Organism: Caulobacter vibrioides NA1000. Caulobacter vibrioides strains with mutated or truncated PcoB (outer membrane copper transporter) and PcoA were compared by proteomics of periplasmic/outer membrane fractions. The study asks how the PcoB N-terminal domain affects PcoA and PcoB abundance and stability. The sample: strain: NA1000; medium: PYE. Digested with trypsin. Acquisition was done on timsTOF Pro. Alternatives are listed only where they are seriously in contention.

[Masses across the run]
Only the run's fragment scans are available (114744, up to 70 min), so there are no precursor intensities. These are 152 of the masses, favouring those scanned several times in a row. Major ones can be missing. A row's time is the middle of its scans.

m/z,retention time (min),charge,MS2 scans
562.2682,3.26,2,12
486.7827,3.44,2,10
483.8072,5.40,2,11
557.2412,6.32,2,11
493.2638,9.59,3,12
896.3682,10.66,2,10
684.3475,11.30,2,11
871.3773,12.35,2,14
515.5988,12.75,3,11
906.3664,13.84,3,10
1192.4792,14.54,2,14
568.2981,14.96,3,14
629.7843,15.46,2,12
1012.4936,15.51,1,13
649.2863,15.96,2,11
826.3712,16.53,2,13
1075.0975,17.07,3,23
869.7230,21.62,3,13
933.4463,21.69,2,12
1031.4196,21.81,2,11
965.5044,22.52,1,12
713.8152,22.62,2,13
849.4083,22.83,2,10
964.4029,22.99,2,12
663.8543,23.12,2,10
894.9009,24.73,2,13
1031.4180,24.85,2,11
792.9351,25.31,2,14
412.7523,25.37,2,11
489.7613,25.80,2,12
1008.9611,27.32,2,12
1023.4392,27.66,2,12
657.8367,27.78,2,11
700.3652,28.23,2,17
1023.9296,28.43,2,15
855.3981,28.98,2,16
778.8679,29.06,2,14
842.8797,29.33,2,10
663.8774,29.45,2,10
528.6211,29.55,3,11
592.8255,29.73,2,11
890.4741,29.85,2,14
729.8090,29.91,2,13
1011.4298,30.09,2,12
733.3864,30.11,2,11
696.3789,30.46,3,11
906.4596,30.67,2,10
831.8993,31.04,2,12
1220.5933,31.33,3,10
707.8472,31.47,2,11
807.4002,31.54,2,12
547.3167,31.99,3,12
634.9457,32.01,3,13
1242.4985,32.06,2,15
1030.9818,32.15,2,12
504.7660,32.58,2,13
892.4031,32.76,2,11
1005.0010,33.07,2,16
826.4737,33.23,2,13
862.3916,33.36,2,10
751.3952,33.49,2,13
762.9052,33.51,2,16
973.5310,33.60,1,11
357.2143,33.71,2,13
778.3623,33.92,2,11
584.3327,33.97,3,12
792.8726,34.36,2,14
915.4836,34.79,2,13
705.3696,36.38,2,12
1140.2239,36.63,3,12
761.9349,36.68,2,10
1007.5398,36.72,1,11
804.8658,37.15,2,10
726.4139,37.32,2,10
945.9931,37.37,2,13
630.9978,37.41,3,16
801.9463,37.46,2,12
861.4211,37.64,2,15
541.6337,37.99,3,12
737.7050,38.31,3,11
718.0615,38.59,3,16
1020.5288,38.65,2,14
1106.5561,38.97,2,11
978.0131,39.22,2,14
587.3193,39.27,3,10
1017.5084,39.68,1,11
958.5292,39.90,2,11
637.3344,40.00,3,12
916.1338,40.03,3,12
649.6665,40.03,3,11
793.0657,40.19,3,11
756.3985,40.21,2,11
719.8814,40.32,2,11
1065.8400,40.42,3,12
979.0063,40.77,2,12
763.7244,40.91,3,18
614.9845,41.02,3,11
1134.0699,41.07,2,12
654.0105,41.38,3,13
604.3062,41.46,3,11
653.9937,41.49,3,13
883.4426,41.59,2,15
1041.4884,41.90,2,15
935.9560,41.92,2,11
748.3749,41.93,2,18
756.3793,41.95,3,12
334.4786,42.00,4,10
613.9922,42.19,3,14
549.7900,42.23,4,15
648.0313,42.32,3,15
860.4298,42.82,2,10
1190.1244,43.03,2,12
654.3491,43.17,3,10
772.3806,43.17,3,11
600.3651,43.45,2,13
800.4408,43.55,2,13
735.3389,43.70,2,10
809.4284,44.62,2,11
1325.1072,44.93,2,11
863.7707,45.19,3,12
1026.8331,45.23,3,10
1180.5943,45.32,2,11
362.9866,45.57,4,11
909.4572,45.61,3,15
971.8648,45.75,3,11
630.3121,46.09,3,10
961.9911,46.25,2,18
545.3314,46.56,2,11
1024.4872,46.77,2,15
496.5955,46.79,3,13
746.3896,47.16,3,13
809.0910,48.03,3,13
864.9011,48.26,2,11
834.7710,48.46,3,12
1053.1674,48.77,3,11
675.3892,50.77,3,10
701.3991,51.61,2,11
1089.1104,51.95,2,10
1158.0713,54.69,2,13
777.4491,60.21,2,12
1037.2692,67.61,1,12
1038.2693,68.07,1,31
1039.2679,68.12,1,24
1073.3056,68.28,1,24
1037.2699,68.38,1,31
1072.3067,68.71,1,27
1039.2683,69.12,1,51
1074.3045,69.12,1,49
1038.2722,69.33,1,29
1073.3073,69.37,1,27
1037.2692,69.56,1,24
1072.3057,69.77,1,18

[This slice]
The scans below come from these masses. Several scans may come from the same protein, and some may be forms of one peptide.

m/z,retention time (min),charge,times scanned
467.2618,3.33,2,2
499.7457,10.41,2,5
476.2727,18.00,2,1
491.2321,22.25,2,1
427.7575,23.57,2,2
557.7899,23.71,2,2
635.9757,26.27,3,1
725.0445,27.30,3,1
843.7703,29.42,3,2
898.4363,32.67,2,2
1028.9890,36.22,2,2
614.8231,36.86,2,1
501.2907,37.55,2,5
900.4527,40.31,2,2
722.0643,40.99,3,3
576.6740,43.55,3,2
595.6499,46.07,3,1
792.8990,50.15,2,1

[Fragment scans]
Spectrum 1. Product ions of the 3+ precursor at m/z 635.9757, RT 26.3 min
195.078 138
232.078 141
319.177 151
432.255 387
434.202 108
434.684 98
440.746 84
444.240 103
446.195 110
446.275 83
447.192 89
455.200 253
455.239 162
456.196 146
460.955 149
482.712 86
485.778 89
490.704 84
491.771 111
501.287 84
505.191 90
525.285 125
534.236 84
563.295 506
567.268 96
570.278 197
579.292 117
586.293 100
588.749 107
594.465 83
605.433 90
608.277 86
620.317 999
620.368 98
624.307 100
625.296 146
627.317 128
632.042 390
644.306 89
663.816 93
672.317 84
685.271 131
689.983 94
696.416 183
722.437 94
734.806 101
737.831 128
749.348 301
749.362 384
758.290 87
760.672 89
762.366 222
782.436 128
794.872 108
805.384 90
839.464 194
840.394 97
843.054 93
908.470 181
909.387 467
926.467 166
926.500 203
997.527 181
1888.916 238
Proposed sequence: KPVLEGASGSAC(cam)EGMLSGR (confidence 99%)
Protein: GT1 family glyscosyl transferase (CCNA_01055, A0A0H3C5D1)
Fragment matches:
195.078 138 ?
232.078 141 ?
319.177 151 y3
432.255 387 y4
434.202 108 ?
434.684 98 ?
440.746 84 ?
444.240 103 ?
446.195 110 y8-H2O^2
446.275 83 ?
447.192 89 ?
455.200 253 y8^2
455.239 162 b10-NH3^2
456.196 146 ?
460.955 149 ?
482.712 86 ?
485.778 89 ?
490.704 84 ?
491.771 111 ?
501.287 84 ?
505.191 90 ?
525.285 125 ?
534.236 84 y10^2
563.295 506 y5
567.268 96 ?
570.278 197 b12-H2O^2
579.292 117 b12^2
586.293 100 ?
588.749 107 ?
594.465 83 ?
605.433 90 ?
608.277 86 ?
620.317 999 y6
620.368 98 ?
624.307 100 ?
625.296 146 ?
627.317 128 ?
632.042 390 ?
644.306 89 ?
663.816 93 b14-NH3^2
672.317 84 b14^2
685.271 131 ?
689.983 94 ?
696.416 183 ?
722.437 94 ?
734.806 101 y15^2
737.831 128 b15^2
749.348 301 ?
749.362 384 y7
758.290 87 ?
760.672 89 ?
762.366 222 ?
782.436 128 b8
794.872 108 ?
805.384 90 ?
839.464 194 b9
840.394 97 ?
843.054 93 ?
908.470 181 b10-H2O
909.387 467 y8
926.467 166 ?
926.500 203 b10
997.527 181 b11
1888.916 238 ?

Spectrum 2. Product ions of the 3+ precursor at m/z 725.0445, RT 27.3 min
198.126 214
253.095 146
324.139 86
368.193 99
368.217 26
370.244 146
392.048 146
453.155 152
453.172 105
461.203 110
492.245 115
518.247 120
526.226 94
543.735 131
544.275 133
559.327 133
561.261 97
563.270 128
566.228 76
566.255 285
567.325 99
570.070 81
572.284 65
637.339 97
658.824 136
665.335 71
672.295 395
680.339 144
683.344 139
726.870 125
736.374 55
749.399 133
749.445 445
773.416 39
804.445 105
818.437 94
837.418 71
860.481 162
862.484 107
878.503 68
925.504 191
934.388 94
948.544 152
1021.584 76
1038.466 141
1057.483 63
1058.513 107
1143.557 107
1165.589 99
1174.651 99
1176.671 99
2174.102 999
Proposed sequence: HDAEIVATYGPAAQPHAVAVR (confidence 99%)
Protein: GT1 family glyscosyl transferase (CCNA_01055, A0A0H3C5D1)
Fragment matches:
198.126 214 ?
253.095 146 b2
324.139 86 b3
368.193 99 internal-PAAQ
368.217 26 ?
370.244 146 ?
392.048 146 ?
453.155 152 ?
453.172 105 b4
461.203 110 ?
492.245 115 ?
518.247 120 ?
526.226 94 ?
543.735 131 ?
544.275 133 ?
559.327 133 ?
561.261 97 ?
563.270 128 ?
566.228 76 ?
566.255 285 b5
567.325 99 ?
570.070 81 ?
572.284 65 ?
637.339 97 a6
658.824 136 ?
665.335 71 b6
672.295 395 ?
680.339 144 ?
683.344 139 ?
726.870 125 ?
736.374 55 b7
749.399 133 ?
749.445 445 y7
773.416 39 ?
804.445 105 y16^2
818.437 94 ?
837.418 71 b8
860.481 162 y8-NH3
862.484 107 ?
878.503 68 ?
925.504 191 y18^2
934.388 94 ?
948.544 152 y9
1021.584 76 ?
1038.466 141 ?
1057.483 63 b10
1058.513 107 ?
1143.557 107 ?
1165.589 99 ?
1174.651 99 ?
1176.671 99 ?
2174.102 999 ?

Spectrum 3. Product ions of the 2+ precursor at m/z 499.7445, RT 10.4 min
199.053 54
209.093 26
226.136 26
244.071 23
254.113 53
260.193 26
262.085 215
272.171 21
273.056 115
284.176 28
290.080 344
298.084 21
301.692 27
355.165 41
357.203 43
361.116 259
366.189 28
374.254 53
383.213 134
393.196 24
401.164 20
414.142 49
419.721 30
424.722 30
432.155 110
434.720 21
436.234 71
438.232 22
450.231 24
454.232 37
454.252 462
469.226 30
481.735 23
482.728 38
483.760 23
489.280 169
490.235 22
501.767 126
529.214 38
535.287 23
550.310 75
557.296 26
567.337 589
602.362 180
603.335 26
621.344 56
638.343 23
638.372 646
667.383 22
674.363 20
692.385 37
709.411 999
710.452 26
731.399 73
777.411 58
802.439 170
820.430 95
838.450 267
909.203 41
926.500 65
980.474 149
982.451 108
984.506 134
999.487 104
Proposed sequence: C(cam)EAALAHAR (confidence 99%)
Protein: GT1 family glyscosyl transferase (CCNA_01055, A0A0H3C5D1)
Fragment matches:
199.053 54 ?
209.093 26 ?
226.136 26 ?
244.071 23 ?
254.113 53 ?
260.193 26 ?
262.085 215 a2
272.171 21 ?
273.056 115 ?
284.176 28 ?
290.080 344 b2
298.084 21 ?
301.692 27 ?
355.165 41 ?
357.203 43 ?
361.116 259 b3
366.189 28 y3-NH3
374.254 53 ?
383.213 134 y3
393.196 24 ?
401.164 20 ?
414.142 49 b4-H2O
419.721 30 ?
424.722 30 ?
432.155 110 b4
434.720 21 ?
436.234 71 ?
438.232 22 ?
450.231 24 ?
454.232 37 ?
454.252 462 y4
469.226 30 ?
481.735 23 ?
482.728 38 ?
483.760 23 ?
489.280 169 ?
490.235 22 ?
501.767 126 ?
529.214 38 ?
535.287 23 ?
550.310 75 y5-NH3
557.296 26 ?
567.337 589 y5
602.362 180 ?
603.335 26 ?
621.344 56 y6-NH3
638.343 23 ?
638.372 646 y6
667.383 22 ?
674.363 20 ?
692.385 37 y7-NH3
709.411 999 y7
710.452 26 ?
731.399 73 ?
777.411 58 ?
802.439 170 ?
820.430 95 y8-H2O
838.450 267 y8
909.203 41 ?
926.500 65 ?
980.474 149 ?
982.451 108 ?
984.506 134 ?
999.487 104 ?

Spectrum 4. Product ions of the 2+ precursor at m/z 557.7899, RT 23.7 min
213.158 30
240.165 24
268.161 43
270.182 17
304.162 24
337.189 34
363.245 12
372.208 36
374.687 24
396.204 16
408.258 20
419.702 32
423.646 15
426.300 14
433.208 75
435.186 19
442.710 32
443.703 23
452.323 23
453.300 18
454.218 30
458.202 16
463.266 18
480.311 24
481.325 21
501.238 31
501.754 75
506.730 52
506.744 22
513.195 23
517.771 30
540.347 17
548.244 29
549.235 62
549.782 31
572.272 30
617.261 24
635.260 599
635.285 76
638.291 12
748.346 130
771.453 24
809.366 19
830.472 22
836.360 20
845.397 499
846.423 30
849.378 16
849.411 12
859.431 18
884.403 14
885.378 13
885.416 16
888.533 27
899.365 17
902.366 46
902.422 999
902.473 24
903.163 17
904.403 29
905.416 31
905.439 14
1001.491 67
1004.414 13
Proposed sequence: LVGPISDEER (confidence 99%)
Protein: GT1 family glyscosyl transferase (CCNA_01055, A0A0H3C5D1)
Fragment matches:
213.158 30 b2
240.165 24 ?
268.161 43 ?
270.182 17 b3
304.162 24 y2
337.189 34 ?
363.245 12 ?
372.208 36 ?
374.687 24 ?
396.204 16 ?
408.258 20 ?
419.702 32 ?
423.646 15 ?
426.300 14 ?
433.208 75 y3
435.186 19 ?
442.710 32 y8-H2O^2
443.703 23 ?
452.323 23 a5
453.300 18 ?
454.218 30 ?
458.202 16 ?
463.266 18 ?
480.311 24 b5
481.325 21 ?
501.238 31 ?
501.754 75 ?
506.730 52 ?
506.744 22 ?
513.195 23 ?
517.771 30 ?
540.347 17 ?
548.244 29 ?
549.235 62 ?
549.782 31 ?
572.272 30 ?
617.261 24 y5-H2O
635.260 599 y5
635.285 76 ?
638.291 12 ?
748.346 130 y6
771.453 24 ?
809.366 19 ?
830.472 22 ?
836.360 20 ?
845.397 499 y7
846.423 30 ?
849.378 16 ?
849.411 12 ?
859.431 18 ?
884.403 14 y8-H2O
885.378 13 ?
885.416 16 ?
888.533 27 ?
899.365 17 ?
902.366 46 ?
902.422 999 y8
902.473 24 ?
903.163 17 ?
904.403 29 ?
905.416 31 ?
905.439 14 ?
1001.491 67 y9
1004.414 13 ?

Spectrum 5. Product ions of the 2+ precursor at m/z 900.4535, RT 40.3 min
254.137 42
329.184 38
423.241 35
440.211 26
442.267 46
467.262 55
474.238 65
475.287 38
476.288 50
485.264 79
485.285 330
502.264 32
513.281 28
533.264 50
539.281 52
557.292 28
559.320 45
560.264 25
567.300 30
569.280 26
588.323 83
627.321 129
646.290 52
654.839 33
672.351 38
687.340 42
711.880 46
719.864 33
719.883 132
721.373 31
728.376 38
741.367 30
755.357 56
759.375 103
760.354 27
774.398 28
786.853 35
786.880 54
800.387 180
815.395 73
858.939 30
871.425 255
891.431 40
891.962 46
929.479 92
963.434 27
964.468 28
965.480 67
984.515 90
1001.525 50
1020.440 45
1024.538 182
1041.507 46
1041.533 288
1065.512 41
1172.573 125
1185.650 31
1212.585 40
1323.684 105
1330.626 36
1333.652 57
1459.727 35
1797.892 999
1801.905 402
Proposed sequence: IGGELSAMGLAEADPAAAR (confidence 99%)
Protein: GT1 family glyscosyl transferase (CCNA_01055, A0A0H3C5D1)
Fragment matches:
254.137 42 ?
329.184 38 ?
423.241 35 ?
440.211 26 ?
442.267 46 ?
467.262 55 ?
474.238 65 ?
475.287 38 ?
476.288 50 ?
485.264 79 ?
485.285 330 y5
502.264 32 ?
513.281 28 ?
533.264 50 ?
539.281 52 b6-H2O
557.292 28 b6
559.320 45 ?
560.264 25 ?
567.300 30 ?
569.280 26 ?
588.323 83 ?
627.321 129 ?
646.290 52 ?
654.839 33 ?
672.351 38 ?
687.340 42 ?
711.880 46 ?
719.864 33 ?
719.883 132 ?
721.373 31 ?
728.376 38 ?
741.367 30 b8-H2O
755.357 56 ?
759.375 103 b8
760.354 27 ?
774.398 28 ?
786.853 35 ?
786.880 54 y16^2
800.387 180 y8
815.395 73 y17^2
858.939 30 ?
871.425 255 y9
891.431 40 prec-H2O^2
891.962 46 ?
929.479 92 b10
963.434 27 ?
964.468 28 ?
965.480 67 ?
984.515 90 y10
1001.525 50 ?
1020.440 45 ?
1024.538 182 ?
1041.507 46 ?
1041.533 288 y11
1065.512 41 ?
1172.573 125 y12
1185.650 31 ?
1212.585 40 ?
1323.684 105 ?
1330.626 36 y14
1333.652 57 ?
1459.727 35 ?
1797.892 999 ?
1801.905 402 ?

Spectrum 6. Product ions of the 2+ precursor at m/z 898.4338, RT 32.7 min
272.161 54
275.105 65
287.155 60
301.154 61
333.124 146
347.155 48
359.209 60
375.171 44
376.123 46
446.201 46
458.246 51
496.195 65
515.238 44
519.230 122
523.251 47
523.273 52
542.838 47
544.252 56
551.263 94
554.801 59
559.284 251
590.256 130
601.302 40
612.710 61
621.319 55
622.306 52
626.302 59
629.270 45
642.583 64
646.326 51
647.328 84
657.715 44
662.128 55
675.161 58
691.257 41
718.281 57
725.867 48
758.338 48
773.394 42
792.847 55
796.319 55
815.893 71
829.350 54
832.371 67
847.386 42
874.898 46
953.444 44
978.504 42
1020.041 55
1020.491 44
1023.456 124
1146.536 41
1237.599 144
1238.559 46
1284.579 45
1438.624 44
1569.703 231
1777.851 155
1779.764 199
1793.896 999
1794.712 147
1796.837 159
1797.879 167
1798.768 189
Proposed sequence: IIC(cam)ATSGDTGGAAVEAFR (confidence 85%)
Protein: Threonine synthase (CCNA_03510, A0A0H3CCG0)
Fragment matches:
272.161 54 ?
275.105 65 ?
287.155 60 ?
301.154 61 ?
333.124 146 ?
347.155 48 ?
359.209 60 a3
375.171 44 ?
376.123 46 ?
446.201 46 ?
458.246 51 b4
496.195 65 ?
515.238 44 ?
519.230 122 ?
523.251 47 ?
523.273 52 ?
542.838 47 ?
544.252 56 ?
551.263 94 ?
554.801 59 ?
559.284 251 ?
590.256 130 ?
601.302 40 ?
612.710 61 ?
621.319 55 ?
622.306 52 ?
626.302 59 ?
629.270 45 ?
642.583 64 ?
646.326 51 b6
647.328 84 ?
657.715 44 ?
662.128 55 ?
675.161 58 ?
691.257 41 ?
718.281 57 ?
725.867 48 ?
758.338 48 ?
773.394 42 ?
792.847 55 ?
796.319 55 ?
815.893 71 ?
829.350 54 ?
832.371 67 ?
847.386 42 ?
874.898 46 ?
953.444 44 ?
978.504 42 y10
1020.041 55 ?
1020.491 44 ?
1023.456 124 ?
1146.536 41 ?
1237.599 144 ?
1238.559 46 ?
1284.579 45 ?
1438.624 44 ?
1569.703 231 y16
1777.851 155 ?
1779.764 199 ?
1793.896 999 ?
1794.712 147 ?
1796.837 159 ?
1797.879 167 ?
1798.768 189 ?

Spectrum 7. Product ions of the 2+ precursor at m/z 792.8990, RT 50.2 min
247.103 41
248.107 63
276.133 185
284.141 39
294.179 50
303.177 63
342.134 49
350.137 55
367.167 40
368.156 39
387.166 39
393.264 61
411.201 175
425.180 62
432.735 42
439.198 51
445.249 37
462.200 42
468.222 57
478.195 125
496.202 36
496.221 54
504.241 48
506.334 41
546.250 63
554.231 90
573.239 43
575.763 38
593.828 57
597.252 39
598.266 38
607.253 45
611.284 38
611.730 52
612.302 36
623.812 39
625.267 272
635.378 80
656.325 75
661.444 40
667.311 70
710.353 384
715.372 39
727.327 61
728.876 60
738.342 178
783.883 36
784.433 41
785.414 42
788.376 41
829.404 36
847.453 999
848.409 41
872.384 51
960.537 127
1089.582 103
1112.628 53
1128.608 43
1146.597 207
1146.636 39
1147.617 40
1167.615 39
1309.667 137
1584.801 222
Proposed sequence: AGFYGELPDELVFK (confidence 99%)
Protein: GT1 family glyscosyl transferase (CCNA_01055, A0A0H3C5D1)
Fragment matches:
247.103 41 ?
248.107 63 ?
276.133 185 b3
284.141 39 ?
294.179 50 y2
303.177 63 ?
342.134 49 ?
350.137 55 internal-YGE
367.167 40 ?
368.156 39 ?
387.166 39 ?
393.264 61 ?
411.201 175 a4
425.180 62 internal-GFYG
432.735 42 ?
439.198 51 b4
445.249 37 ?
462.200 42 ?
468.222 57 a5
478.195 125 ?
496.202 36 ?
496.221 54 b5
504.241 48 ?
506.334 41 y4
546.250 63 ?
554.231 90 ?
573.239 43 ?
575.763 38 ?
593.828 57 ?
597.252 39 ?
598.266 38 ?
607.253 45 b6-H2O
611.284 38 ?
611.730 52 ?
612.302 36 ?
623.812 39 ?
625.267 272 b6
635.378 80 y5
656.325 75 ?
661.444 40 ?
667.311 70 ?
710.353 384 a7
715.372 39 ?
727.327 61 ?
728.876 60 y12^2
738.342 178 b7
783.883 36 prec-H2O^2
784.433 41 ?
785.414 42 ?
788.376 41 ?
829.404 36 ?
847.453 999 y7
848.409 41 ?
872.384 51 ?
960.537 127 y8
1089.582 103 y9
1112.628 53 ?
1128.608 43 y10-H2O
1146.597 207 y10
1146.636 39 ?
1147.617 40 ?
1167.615 39 ?
1309.667 137 y11
1584.801 222 prec

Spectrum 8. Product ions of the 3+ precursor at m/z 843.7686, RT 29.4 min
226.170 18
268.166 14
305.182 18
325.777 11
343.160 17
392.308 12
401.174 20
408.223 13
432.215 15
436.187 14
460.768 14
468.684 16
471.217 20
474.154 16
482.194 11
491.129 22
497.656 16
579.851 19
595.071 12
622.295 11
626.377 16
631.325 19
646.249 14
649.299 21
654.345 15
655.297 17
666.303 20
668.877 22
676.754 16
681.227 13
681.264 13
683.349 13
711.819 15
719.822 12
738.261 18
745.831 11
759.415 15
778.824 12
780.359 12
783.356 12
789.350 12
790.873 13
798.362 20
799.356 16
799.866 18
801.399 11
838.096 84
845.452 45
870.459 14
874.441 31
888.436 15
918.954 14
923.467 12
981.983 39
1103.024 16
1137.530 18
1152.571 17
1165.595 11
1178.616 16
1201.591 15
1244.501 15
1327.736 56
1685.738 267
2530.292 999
Proposed sequence: KPVLEGASGSAC(cam)EGMLSGRPTVVAR (confidence 60%)
Protein: GT1 family glyscosyl transferase (CCNA_01055, A0A0H3C5D1), if the peptide is right
Fragment matches:
226.170 18 ?
268.166 14 ?
305.182 18 ?
325.777 11 ?
343.160 17 ?
392.308 12 ?
401.174 20 ?
408.223 13 ?
432.215 15 ?
436.187 14 ?
460.768 14 ?
468.684 16 ?
471.217 20 ?
474.154 16 ?
482.194 11 ?
491.129 22 ?
497.656 16 ?
579.851 19 ?
595.071 12 ?
622.295 11 ?
626.377 16 ?
631.325 19 ?
646.249 14 ?
649.299 21 ?
654.345 15 ?
655.297 17 ?
666.303 20 ?
668.877 22 ?
676.754 16 ?
681.227 13 ?
681.264 13 ?
683.349 13 ?
711.819 15 ?
719.822 12 ?
738.261 18 ?
745.831 11 ?
759.415 15 ?
778.824 12 ?
780.359 12 ?
783.356 12 ?
789.350 12 ?
790.873 13 ?
798.362 20 ?
799.356 16 ?
799.866 18 ?
801.399 11 ?
838.096 84 prec-NH3^3
845.452 45 ?
870.459 14 ?
874.441 31 y17^2
888.436 15 ?
918.954 14 ?
923.467 12 ?
981.983 39 y20^2
1103.024 16 y22^2
1137.530 18 ?
1152.571 17 y23^2
1165.595 11 ?
1178.616 16 ?
1201.591 15 ?
1244.501 15 ?
1327.736 56 ?
1685.738 267 ?
2530.292 999 ?

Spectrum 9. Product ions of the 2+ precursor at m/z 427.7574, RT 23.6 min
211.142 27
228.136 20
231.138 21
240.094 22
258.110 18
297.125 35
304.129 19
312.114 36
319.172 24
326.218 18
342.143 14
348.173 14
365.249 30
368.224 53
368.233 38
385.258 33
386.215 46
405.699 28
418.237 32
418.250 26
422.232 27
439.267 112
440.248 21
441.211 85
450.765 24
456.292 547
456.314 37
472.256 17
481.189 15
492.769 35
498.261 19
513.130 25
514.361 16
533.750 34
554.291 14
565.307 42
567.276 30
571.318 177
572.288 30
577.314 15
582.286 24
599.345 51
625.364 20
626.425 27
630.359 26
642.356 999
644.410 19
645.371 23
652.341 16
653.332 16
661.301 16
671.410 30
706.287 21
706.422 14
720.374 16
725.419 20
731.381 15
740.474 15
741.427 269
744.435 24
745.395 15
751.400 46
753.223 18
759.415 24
Proposed sequence: LVADAPLR (confidence 99%)
Protein: GT1 family glyscosyl transferase (CCNA_01055, A0A0H3C5D1)
Fragment matches:
211.142 27 internal-PL
228.136 20 ?
231.138 21 ?
240.094 22 ?
258.110 18 internal-ADA
297.125 35 ?
304.129 19 ?
312.114 36 ?
319.172 24 ?
326.218 18 ?
342.143 14 ?
348.173 14 ?
365.249 30 ?
368.224 53 ?
368.233 38 y3-NH3
385.258 33 y3
386.215 46 ?
405.699 28 ?
418.237 32 ?
418.250 26 ?
422.232 27 ?
439.267 112 y4-NH3
440.248 21 ?
441.211 85 ?
450.765 24 ?
456.292 547 y4
456.314 37 ?
472.256 17 ?
481.189 15 ?
492.769 35 ?
498.261 19 ?
513.130 25 ?
514.361 16 ?
533.750 34 ?
554.291 14 y5-NH3
565.307 42 ?
567.276 30 ?
571.318 177 y5
572.288 30 ?
577.314 15 ?
582.286 24 ?
599.345 51 ?
625.364 20 ?
626.425 27 ?
630.359 26 ?
642.356 999 y6
644.410 19 ?
645.371 23 ?
652.341 16 ?
653.332 16 ?
661.301 16 ?
671.410 30 ?
706.287 21 ?
706.422 14 ?
720.374 16 ?
725.419 20 ?
731.381 15 ?
740.474 15 ?
741.427 269 y7
744.435 24 ?
745.395 15 ?
751.400 46 ?
753.223 18 ?
759.415 24 ?

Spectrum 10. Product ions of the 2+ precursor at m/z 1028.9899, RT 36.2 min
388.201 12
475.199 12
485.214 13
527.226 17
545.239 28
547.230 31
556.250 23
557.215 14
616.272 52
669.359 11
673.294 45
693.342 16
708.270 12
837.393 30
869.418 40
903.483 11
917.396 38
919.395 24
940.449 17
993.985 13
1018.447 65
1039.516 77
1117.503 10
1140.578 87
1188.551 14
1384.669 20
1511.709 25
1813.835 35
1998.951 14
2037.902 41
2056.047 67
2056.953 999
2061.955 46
Proposed sequence: LEAAC(cam)AGPVAVTPLC(cam)C(cam)PDR (confidence 90%)
Protein: GT1 family glyscosyl transferase (CCNA_01055, A0A0H3C5D1)
Fragment matches:
388.201 12 ?
475.199 12 ?
485.214 13 ?
527.226 17 b5-H2O
545.239 28 b5
547.230 31 y4
556.250 23 ?
557.215 14 ?
616.272 52 b6
669.359 11 ?
673.294 45 b7
693.342 16 ?
708.270 12 ?
837.393 30 ?
869.418 40 b9
903.483 11 ?
917.396 38 y7
919.395 24 ?
940.449 17 b10
993.985 13 ?
1018.447 65 y8
1039.516 77 b11
1117.503 10 y9
1140.578 87 b12
1188.551 14 y10
1384.669 20 y12
1511.709 25 ?
1813.835 35 ?
1998.951 14 ?
2037.902 41 ?
2056.047 67 ?
2056.953 999 prec
2061.955 46 ?

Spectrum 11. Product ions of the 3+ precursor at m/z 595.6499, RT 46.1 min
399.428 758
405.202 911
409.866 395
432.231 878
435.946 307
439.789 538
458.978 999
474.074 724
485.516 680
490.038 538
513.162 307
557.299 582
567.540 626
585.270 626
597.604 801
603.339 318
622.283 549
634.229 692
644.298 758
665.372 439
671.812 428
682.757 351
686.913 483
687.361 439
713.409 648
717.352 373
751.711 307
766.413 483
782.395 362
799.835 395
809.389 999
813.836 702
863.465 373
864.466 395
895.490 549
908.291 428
Proposed sequence: VHPVFDNLPTTIFER (confidence 90%)
Protein: Aspartate aminotransferase (CCNA_00775, A0A0H3C4K9)
Fragment matches:
399.428 758 ?
405.202 911 b7^2
409.866 395 ?
432.231 878 y7^2
435.946 307 ?
439.789 538 ?
458.978 999 ?
474.074 724 ?
485.516 680 ?
490.038 538 ?
513.162 307 ?
557.299 582 ?
567.540 626 ?
585.270 626 ?
597.604 801 ?
603.339 318 ?
622.283 549 ?
634.229 692 ?
644.298 758 ?
665.372 439 y5
671.812 428 ?
682.757 351 ?
686.913 483 ?
687.361 439 ?
713.409 648 ?
717.352 373 ?
751.711 307 ?
766.413 483 y6
782.395 362 ?
799.835 395 ?
809.389 999 b7
813.836 702 ?
863.465 373 y7
864.466 395 y7 13C
895.490 549 ?
908.291 428 ?

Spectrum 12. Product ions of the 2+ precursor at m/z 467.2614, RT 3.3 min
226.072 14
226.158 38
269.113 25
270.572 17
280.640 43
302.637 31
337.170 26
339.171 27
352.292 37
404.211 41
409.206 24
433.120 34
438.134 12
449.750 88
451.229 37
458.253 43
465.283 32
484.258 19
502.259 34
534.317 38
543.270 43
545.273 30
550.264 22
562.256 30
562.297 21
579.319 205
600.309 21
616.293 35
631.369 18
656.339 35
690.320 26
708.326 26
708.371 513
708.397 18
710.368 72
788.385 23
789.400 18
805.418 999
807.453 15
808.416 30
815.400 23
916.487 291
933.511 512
Proposed sequence: KPEKFER (confidence 95%)
Protein: Threonine synthase (CCNA_03510, A0A0H3CCG0)
Fragment matches:
226.072 14 ?
226.158 38 b2
269.113 25 ?
270.572 17 ?
280.640 43 ?
302.637 31 ?
337.170 26 ?
339.171 27 ?
352.292 37 ?
404.211 41 ?
409.206 24 ?
433.120 34 ?
438.134 12 ?
449.750 88 ?
451.229 37 y3
458.253 43 prec-H2O^2
465.283 32 b4-H2O
484.258 19 ?
502.259 34 ?
534.317 38 ?
543.270 43 ?
545.273 30 ?
550.264 22 ?
562.256 30 ?
562.297 21 y4-NH3
579.319 205 y4
600.309 21 ?
616.293 35 ?
631.369 18 ?
656.339 35 ?
690.320 26 ?
708.326 26 ?
708.371 513 y5
708.397 18 ?
710.368 72 ?
788.385 23 y6-NH3
789.400 18 ?
805.418 999 y6
807.453 15 ?
808.416 30 ?
815.400 23 ?
916.487 291 ?
933.511 512 prec

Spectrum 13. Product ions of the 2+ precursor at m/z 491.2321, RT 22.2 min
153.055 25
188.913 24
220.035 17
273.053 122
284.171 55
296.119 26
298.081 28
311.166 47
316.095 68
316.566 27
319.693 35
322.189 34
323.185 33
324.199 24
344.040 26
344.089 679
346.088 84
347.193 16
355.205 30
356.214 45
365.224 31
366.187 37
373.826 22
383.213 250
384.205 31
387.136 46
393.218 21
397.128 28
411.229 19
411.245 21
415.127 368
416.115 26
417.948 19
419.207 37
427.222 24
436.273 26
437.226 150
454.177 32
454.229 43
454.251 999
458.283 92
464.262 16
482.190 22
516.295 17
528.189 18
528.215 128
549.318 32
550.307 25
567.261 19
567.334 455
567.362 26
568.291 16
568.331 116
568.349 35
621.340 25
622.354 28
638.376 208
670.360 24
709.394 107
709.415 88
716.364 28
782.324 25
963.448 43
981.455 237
Compared with scan 3, this peptide measures about 17.02 Da lighter. Recurring here: scan 3's y3, y4, y5, y6 and y7. Shifted by that mass: scan 3's b2 to 273.053, b3 to 344.089, b4 to 415.127.
Proposed sequence: C(pyrocam)EAALAHAR (confidence 75%)
Protein: GT1 family glyscosyl transferase (CCNA_01055, A0A0H3C5D1), if the peptide is right
Fragment matches:
153.055 25 ?
188.913 24 ?
220.035 17 ?
273.053 122 b2
284.171 55 y5^2
296.119 26 ?
298.081 28 ?
311.166 47 ?
316.095 68 a3
316.566 27 ?
319.693 35 y6^2
322.189 34 ?
323.185 33 ?
324.199 24 ?
344.040 26 ?
344.089 679 b3
346.088 84 ?
347.193 16 ?
355.205 30 y7^2
356.214 45 ?
365.224 31 ?
366.187 37 y3-NH3
373.826 22 ?
383.213 250 y3
384.205 31 ?
387.136 46 ?
393.218 21 ?
397.128 28 ?
411.229 19 ?
411.245 21 ?
415.127 368 b4
416.115 26 ?
417.948 19 ?
419.207 37 ?
427.222 24 ?
436.273 26 ?
437.226 150 y4-NH3
454.177 32 ?
454.229 43 ?
454.251 999 y4
458.283 92 ?
464.262 16 ?
482.190 22 ?
516.295 17 ?
528.189 18 ?
528.215 128 b5
549.318 32 ?
550.307 25 y5-NH3
567.261 19 ?
567.334 455 y5
567.362 26 ?
568.291 16 ?
568.331 116 ?
568.349 35 ?
621.340 25 y6-NH3
622.354 28 ?
638.376 208 y6
670.360 24 ?
709.394 107 ?
709.415 88 y7
716.364 28 ?
782.324 25 ?
963.448 43 ?
981.455 237 prec

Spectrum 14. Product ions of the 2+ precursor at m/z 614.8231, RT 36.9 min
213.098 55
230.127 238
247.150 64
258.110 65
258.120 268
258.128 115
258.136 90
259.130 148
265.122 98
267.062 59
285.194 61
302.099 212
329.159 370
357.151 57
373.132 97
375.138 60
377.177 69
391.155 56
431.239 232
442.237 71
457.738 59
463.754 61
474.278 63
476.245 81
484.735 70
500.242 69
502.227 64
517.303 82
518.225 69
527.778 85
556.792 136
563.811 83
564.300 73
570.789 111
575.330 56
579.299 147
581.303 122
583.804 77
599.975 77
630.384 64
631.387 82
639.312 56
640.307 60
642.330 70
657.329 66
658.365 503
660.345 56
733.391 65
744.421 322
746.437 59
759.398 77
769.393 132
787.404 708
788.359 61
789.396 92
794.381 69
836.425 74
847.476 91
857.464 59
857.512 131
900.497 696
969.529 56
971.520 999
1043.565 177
Proposed sequence: AWALENLNAAR (confidence 99%)
Protein: GT1 family glyscosyl transferase (CCNA_01055, A0A0H3C5D1)
Fragment matches:
213.098 55 ?
230.127 238 a2
247.150 64 ?
258.110 65 ?
258.120 268 b2
258.128 115 ?
258.136 90 ?
259.130 148 ?
265.122 98 ?
267.062 59 ?
285.194 61 ?
302.099 212 ?
329.159 370 b3
357.151 57 ?
373.132 97 ?
375.138 60 ?
377.177 69 ?
391.155 56 ?
431.239 232 y4
442.237 71 b4
457.738 59 ?
463.754 61 ?
474.278 63 ?
476.245 81 ?
484.735 70 ?
500.242 69 ?
502.227 64 ?
517.303 82 ?
518.225 69 ?
527.778 85 ?
556.792 136 ?
563.811 83 ?
564.300 73 ?
570.789 111 y10-NH3^2
575.330 56 ?
579.299 147 y10^2
581.303 122 ?
583.804 77 ?
599.975 77 ?
630.384 64 ?
631.387 82 ?
639.312 56 ?
640.307 60 ?
642.330 70 ?
657.329 66 ?
658.365 503 y6
660.345 56 ?
733.391 65 ?
744.421 322 ?
746.437 59 ?
759.398 77 ?
769.393 132 y7-H2O
787.404 708 y7
788.359 61 ?
789.396 92 ?
794.381 69 ?
836.425 74 ?
847.476 91 ?
857.464 59 ?
857.512 131 ?
900.497 696 y8
969.529 56 ?
971.520 999 y9
1043.565 177 ?
Apparently also in the isolation window: DADALNLAGIEK (2+), giving 302.099 b3, 373.132 b4, 630.384 y6, 744.421 y7, 1043.565 y10

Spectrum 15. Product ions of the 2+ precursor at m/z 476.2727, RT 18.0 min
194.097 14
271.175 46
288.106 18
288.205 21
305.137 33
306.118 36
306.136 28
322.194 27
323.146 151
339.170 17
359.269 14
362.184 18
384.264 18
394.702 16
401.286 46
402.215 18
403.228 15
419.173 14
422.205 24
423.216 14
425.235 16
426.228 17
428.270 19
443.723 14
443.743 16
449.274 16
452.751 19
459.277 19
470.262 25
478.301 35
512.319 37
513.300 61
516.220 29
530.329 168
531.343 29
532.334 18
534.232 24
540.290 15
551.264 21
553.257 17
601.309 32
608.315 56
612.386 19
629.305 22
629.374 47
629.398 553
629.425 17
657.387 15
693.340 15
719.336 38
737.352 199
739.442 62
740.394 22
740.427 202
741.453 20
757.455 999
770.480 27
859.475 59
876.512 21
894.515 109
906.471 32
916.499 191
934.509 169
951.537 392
Proposed sequence: GHQVEILR (confidence 99%)
Protein: GT1 family glyscosyl transferase (CCNA_01055, A0A0H3C5D1)
Fragment matches:
194.097 14 ?
271.175 46 y2-NH3
288.106 18 ?
288.205 21 y2
305.137 33 b3-H2O
306.118 36 b3-NH3
306.136 28 ?
322.194 27 ?
323.146 151 b3
339.170 17 ?
359.269 14 ?
362.184 18 ?
384.264 18 y3-NH3
394.702 16 ?
401.286 46 y3
402.215 18 ?
403.228 15 ?
419.173 14 ?
422.205 24 ?
423.216 14 ?
425.235 16 ?
426.228 17 ?
428.270 19 ?
443.723 14 ?
443.743 16 ?
449.274 16 ?
452.751 19 ?
459.277 19 ?
470.262 25 internal-QVEI
478.301 35 ?
512.319 37 y4-H2O
513.300 61 y4-NH3
516.220 29 ?
530.329 168 y4
531.343 29 ?
532.334 18 ?
534.232 24 b5-NH3
540.290 15 ?
551.264 21 ?
553.257 17 ?
601.309 32 ?
608.315 56 ?
612.386 19 ?
629.305 22 ?
629.374 47 ?
629.398 553 y5
629.425 17 ?
657.387 15 ?
693.340 15 ?
719.336 38 ?
737.352 199 ?
739.442 62 y6-H2O
740.394 22 ?
740.427 202 y6-NH3
741.453 20 ?
757.455 999 y6
770.480 27 ?
859.475 59 ?
876.512 21 y7-H2O
894.515 109 y7
906.471 32 ?
916.499 191 ?
934.509 169 ?
951.537 392 prec

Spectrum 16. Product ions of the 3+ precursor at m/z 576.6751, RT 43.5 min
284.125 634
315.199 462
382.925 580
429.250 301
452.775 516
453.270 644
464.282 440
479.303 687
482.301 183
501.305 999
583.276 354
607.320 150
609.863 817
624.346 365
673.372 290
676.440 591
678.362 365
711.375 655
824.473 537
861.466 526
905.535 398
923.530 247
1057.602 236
Proposed sequence: IDPAIPVVVLSTAHPAK (confidence 90%)
Protein: Threonine synthase (CCNA_03510, A0A0H3CCG0)
Fragment matches:
284.125 634 internal-DPA
315.199 462 y3
382.925 580 ?
429.250 301 ?
452.775 516 ?
453.270 644 y9-H2O^2
464.282 440 ?
479.303 687 ?
482.301 183 ?
501.305 999 ?
583.276 354 ?
607.320 150 y6-NH3
609.863 817 y12^2
624.346 365 y6
673.372 290 ?
676.440 591 ?
678.362 365 ?
711.375 655 y7
824.473 537 y8
861.466 526 ?
905.535 398 y9-H2O
923.530 247 y9
1057.602 236 ?

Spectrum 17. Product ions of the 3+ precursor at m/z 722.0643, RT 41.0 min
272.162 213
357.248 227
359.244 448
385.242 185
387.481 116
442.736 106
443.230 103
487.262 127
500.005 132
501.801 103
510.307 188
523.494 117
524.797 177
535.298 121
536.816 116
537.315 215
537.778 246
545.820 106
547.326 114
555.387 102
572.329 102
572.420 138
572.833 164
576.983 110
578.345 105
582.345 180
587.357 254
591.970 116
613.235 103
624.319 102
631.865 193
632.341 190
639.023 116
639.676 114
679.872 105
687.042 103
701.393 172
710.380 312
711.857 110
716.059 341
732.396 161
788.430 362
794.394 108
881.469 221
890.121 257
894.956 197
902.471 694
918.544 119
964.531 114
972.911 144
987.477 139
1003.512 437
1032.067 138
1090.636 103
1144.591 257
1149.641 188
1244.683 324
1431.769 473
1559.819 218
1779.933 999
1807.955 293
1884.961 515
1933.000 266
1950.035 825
Proposed sequence: TLGLPIHSVTAATNSNDILAR (confidence 99%)
Protein: Threonine synthase (CCNA_03510, A0A0H3CCG0)
Fragment matches:
272.162 213 b3
357.248 227 a4
359.244 448 y3
385.242 185 b4
387.481 116 ?
442.736 106 y8-H2O^2
443.230 103 y8-NH3^2
487.262 127 ?
500.005 132 ?
501.801 103 ?
510.307 188 b10^2
523.494 117 ?
524.797 177 ?
535.298 121 ?
536.816 116 b11-H2O^2
537.315 215 ?
537.778 246 y10^2
545.820 106 b11^2
547.326 114 ?
555.387 102 ?
572.329 102 b12-H2O^2
572.420 138 ?
572.833 164 ?
576.983 110 ?
578.345 105 ?
582.345 180 ?
587.357 254 y5
591.970 116 ?
613.235 103 ?
624.319 102 ?
631.865 193 b13^2
632.341 190 ?
639.023 116 ?
639.676 114 ?
679.872 105 b14-H2O^2
687.042 103 ?
701.393 172 y6
710.380 312 ?
711.857 110 ?
716.059 341 prec-H2O^3
732.396 161 b15^2
788.430 362 y7
794.394 108 ?
881.469 221 y17-H2O^2
890.121 257 ?
894.956 197 b18-NH3^2
902.471 694 y8
918.544 119 b9
964.531 114 ?
972.911 144 ?
987.477 139 ?
1003.512 437 y9
1032.067 138 y20^2
1090.636 103 b11
1144.591 257 ?
1149.641 188 ?
1244.683 324 b13-H2O
1431.769 473 ?
1559.819 218 b16-H2O
1779.933 999 y17
1807.955 293 ?
1884.961 515 ?
1933.000 266 y19-NH3
1950.035 825 y19

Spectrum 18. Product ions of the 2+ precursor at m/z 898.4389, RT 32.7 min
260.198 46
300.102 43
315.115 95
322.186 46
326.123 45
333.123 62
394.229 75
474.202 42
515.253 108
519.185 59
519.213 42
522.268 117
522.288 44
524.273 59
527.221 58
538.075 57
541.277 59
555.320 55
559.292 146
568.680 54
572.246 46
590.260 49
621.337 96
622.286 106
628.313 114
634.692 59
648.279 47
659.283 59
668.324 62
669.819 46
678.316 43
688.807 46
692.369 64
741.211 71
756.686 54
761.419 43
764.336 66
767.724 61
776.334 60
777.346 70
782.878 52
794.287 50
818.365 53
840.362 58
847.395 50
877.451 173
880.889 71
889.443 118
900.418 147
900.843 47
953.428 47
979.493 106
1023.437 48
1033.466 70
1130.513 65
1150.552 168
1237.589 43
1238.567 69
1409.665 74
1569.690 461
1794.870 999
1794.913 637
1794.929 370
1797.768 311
Proposed sequence: IIC(cam)ATSGDTGGAAVEAFR (confidence 99%)
Protein: Threonine synthase (CCNA_03510, A0A0H3CCG0)
Fragment matches:
260.198 46 ?
300.102 43 ?
315.115 95 internal-C(cam)AT-H2O
322.186 46 y2
326.123 45 ?
333.123 62 internal-C(cam)AT
394.229 75 ?
474.202 42 ?
515.253 108 ?
519.185 59 ?
519.213 42 ?
522.268 117 y4
522.288 44 ?
524.273 59 ?
527.221 58 ?
538.075 57 ?
541.277 59 b5-H2O
555.320 55 ?
559.292 146 b5
568.680 54 ?
572.246 46 ?
590.260 49 ?
621.337 96 y5
622.286 106 ?
628.313 114 b6-H2O
634.692 59 ?
648.279 47 ?
659.283 59 ?
668.324 62 ?
669.819 46 y14^2
678.316 43 ?
688.807 46 ?
692.369 64 y6
741.211 71 ?
756.686 54 ?
761.419 43 ?
764.336 66 ?
767.724 61 ?
776.334 60 y16-H2O^2
777.346 70 ?
782.878 52 ?
794.287 50 ?
818.365 53 b8
840.362 58 ?
847.395 50 ?
877.451 173 y9
880.889 71 ?
889.443 118 prec-H2O^2
900.418 147 ?
900.843 47 ?
953.428 47 ?
979.493 106 ?
1023.437 48 ?
1033.466 70 b11
1130.513 65 ?
1150.552 168 y12
1237.589 43 y13
1238.567 69 ?
1409.665 74 y15
1569.690 461 y16
1794.870 999 ?
1794.913 637 ?
1794.929 370 ?
1797.768 311 ?

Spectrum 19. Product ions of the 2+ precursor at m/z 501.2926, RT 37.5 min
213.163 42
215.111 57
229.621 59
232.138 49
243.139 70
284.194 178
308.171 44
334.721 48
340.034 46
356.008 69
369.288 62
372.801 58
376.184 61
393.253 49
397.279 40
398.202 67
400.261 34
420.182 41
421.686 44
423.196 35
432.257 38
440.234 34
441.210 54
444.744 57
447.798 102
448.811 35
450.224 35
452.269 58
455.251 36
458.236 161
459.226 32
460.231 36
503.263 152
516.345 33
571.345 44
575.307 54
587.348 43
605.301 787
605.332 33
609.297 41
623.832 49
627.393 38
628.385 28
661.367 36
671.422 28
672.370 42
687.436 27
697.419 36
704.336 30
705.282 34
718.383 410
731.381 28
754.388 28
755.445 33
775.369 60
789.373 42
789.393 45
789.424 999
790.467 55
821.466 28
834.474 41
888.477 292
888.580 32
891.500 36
Proposed sequence: IVALFPEGR (confidence 99%)
Protein: Threonine synthase (CCNA_03510, A0A0H3CCG0)
Fragment matches:
213.163 42 b2
215.111 57 y2-NH3
229.621 59 y4^2
232.138 49 y2
243.139 70 ?
284.194 178 b3
308.171 44 ?
334.721 48 ?
340.034 46 ?
356.008 69 ?
369.288 62 ?
372.801 58 ?
376.184 61 ?
393.253 49 ?
397.279 40 b4
398.202 67 ?
400.261 34 ?
420.182 41 ?
421.686 44 ?
423.196 35 ?
432.257 38 ?
440.234 34 ?
441.210 54 y4-NH3
444.744 57 y8^2
447.798 102 ?
448.811 35 ?
450.224 35 ?
452.269 58 ?
455.251 36 ?
458.236 161 y4
459.226 32 ?
460.231 36 ?
503.263 152 ?
516.345 33 ?
571.345 44 ?
575.307 54 ?
587.348 43 ?
605.301 787 y5
605.332 33 ?
609.297 41 ?
623.832 49 ?
627.393 38 ?
628.385 28 ?
661.367 36 ?
671.422 28 ?
672.370 42 ?
687.436 27 ?
697.419 36 ?
704.336 30 ?
705.282 34 ?
718.383 410 y6
731.381 28 ?
754.388 28 ?
755.445 33 ?
775.369 60 ?
789.373 42 ?
789.393 45 ?
789.424 999 y7
790.467 55 ?
821.466 28 ?
834.474 41 ?
888.477 292 y8
888.580 32 ?
891.500 36 ?

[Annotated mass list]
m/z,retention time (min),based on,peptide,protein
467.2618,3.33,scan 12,KPEKFER,Threonine synthase (A0A0H3CCG0)
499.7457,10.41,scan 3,C(cam)EAALAHAR,GT1 family glyscosyl transferase (A0A0H3C5D1)
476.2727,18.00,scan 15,GHQVEILR,GT1 family glyscosyl transferase (A0A0H3C5D1)
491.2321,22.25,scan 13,C(pyrocam)EAALAHAR (uncertain),"GT1 family glyscosyl transferase (A0A0H3C5D1), if the peptide is right"
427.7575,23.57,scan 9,LVADAPLR,GT1 family glyscosyl transferase (A0A0H3C5D1)
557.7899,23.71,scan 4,LVGPISDEER,GT1 family glyscosyl transferase (A0A0H3C5D1)
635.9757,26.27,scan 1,KPVLEGASGSAC(cam)EGMLSGR,GT1 family glyscosyl transferase (A0A0H3C5D1)
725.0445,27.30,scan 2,HDAEIVATYGPAAQPHAVAVR,GT1 family glyscosyl transferase (A0A0H3C5D1)
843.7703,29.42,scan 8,KPVLEGASGSAC(cam)EGMLSGRPTVVAR (uncertain),"GT1 family glyscosyl transferase (A0A0H3C5D1), if the peptide is right"
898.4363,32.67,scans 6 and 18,IIC(cam)ATSGDTGGAAVEAFR,Threonine synthase (A0A0H3CCG0)
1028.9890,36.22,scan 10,LEAAC(cam)AGPVAVTPLC(cam)C(cam)PDR,GT1 family glyscosyl transferase (A0A0H3C5D1)
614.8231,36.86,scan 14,AWALENLNAAR,GT1 family glyscosyl transferase (A0A0H3C5D1)
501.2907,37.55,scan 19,IVALFPEGR,Threonine synthase (A0A0H3CCG0)
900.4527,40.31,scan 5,IGGELSAMGLAEADPAAAR,GT1 family glyscosyl transferase (A0A0H3C5D1)
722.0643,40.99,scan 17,TLGLPIHSVTAATNSNDILAR,Threonine synthase (A0A0H3CCG0)
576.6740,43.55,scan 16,IDPAIPVVVLSTAHPAK,Threonine synthase (A0A0H3CCG0)
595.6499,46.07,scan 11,VHPVFDNLPTTIFER,Aspartate aminotransferase (A0A0H3C4K9)
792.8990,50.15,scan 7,AGFYGELPDELVFK,GT1 family glyscosyl transferase (A0A0H3C5D1)

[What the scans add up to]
- Scans 1, 2, 3, 4, 5, 7, 9, 10, 14 and 15: 10 peptides of GT1 family glyscosyl transferase (CCNA_01055, A0A0H3C5D1). These scans cover residues 30-37, 123-143, 167-175, 181-199, 246-255, 296-314, 321-334, 351-358, 367-377 and 402-420 of its 434 residues. Scans 8 and 13 may belong here too.
- Scans 6, 12, 16, 17, 18 and 19: 5 peptides of Threonine synthase (CCNA_03510, A0A0H3CCG0). These scans cover residues 136-153, 160-168, 268-288, 399-415 and 440-446 of its 465 residues.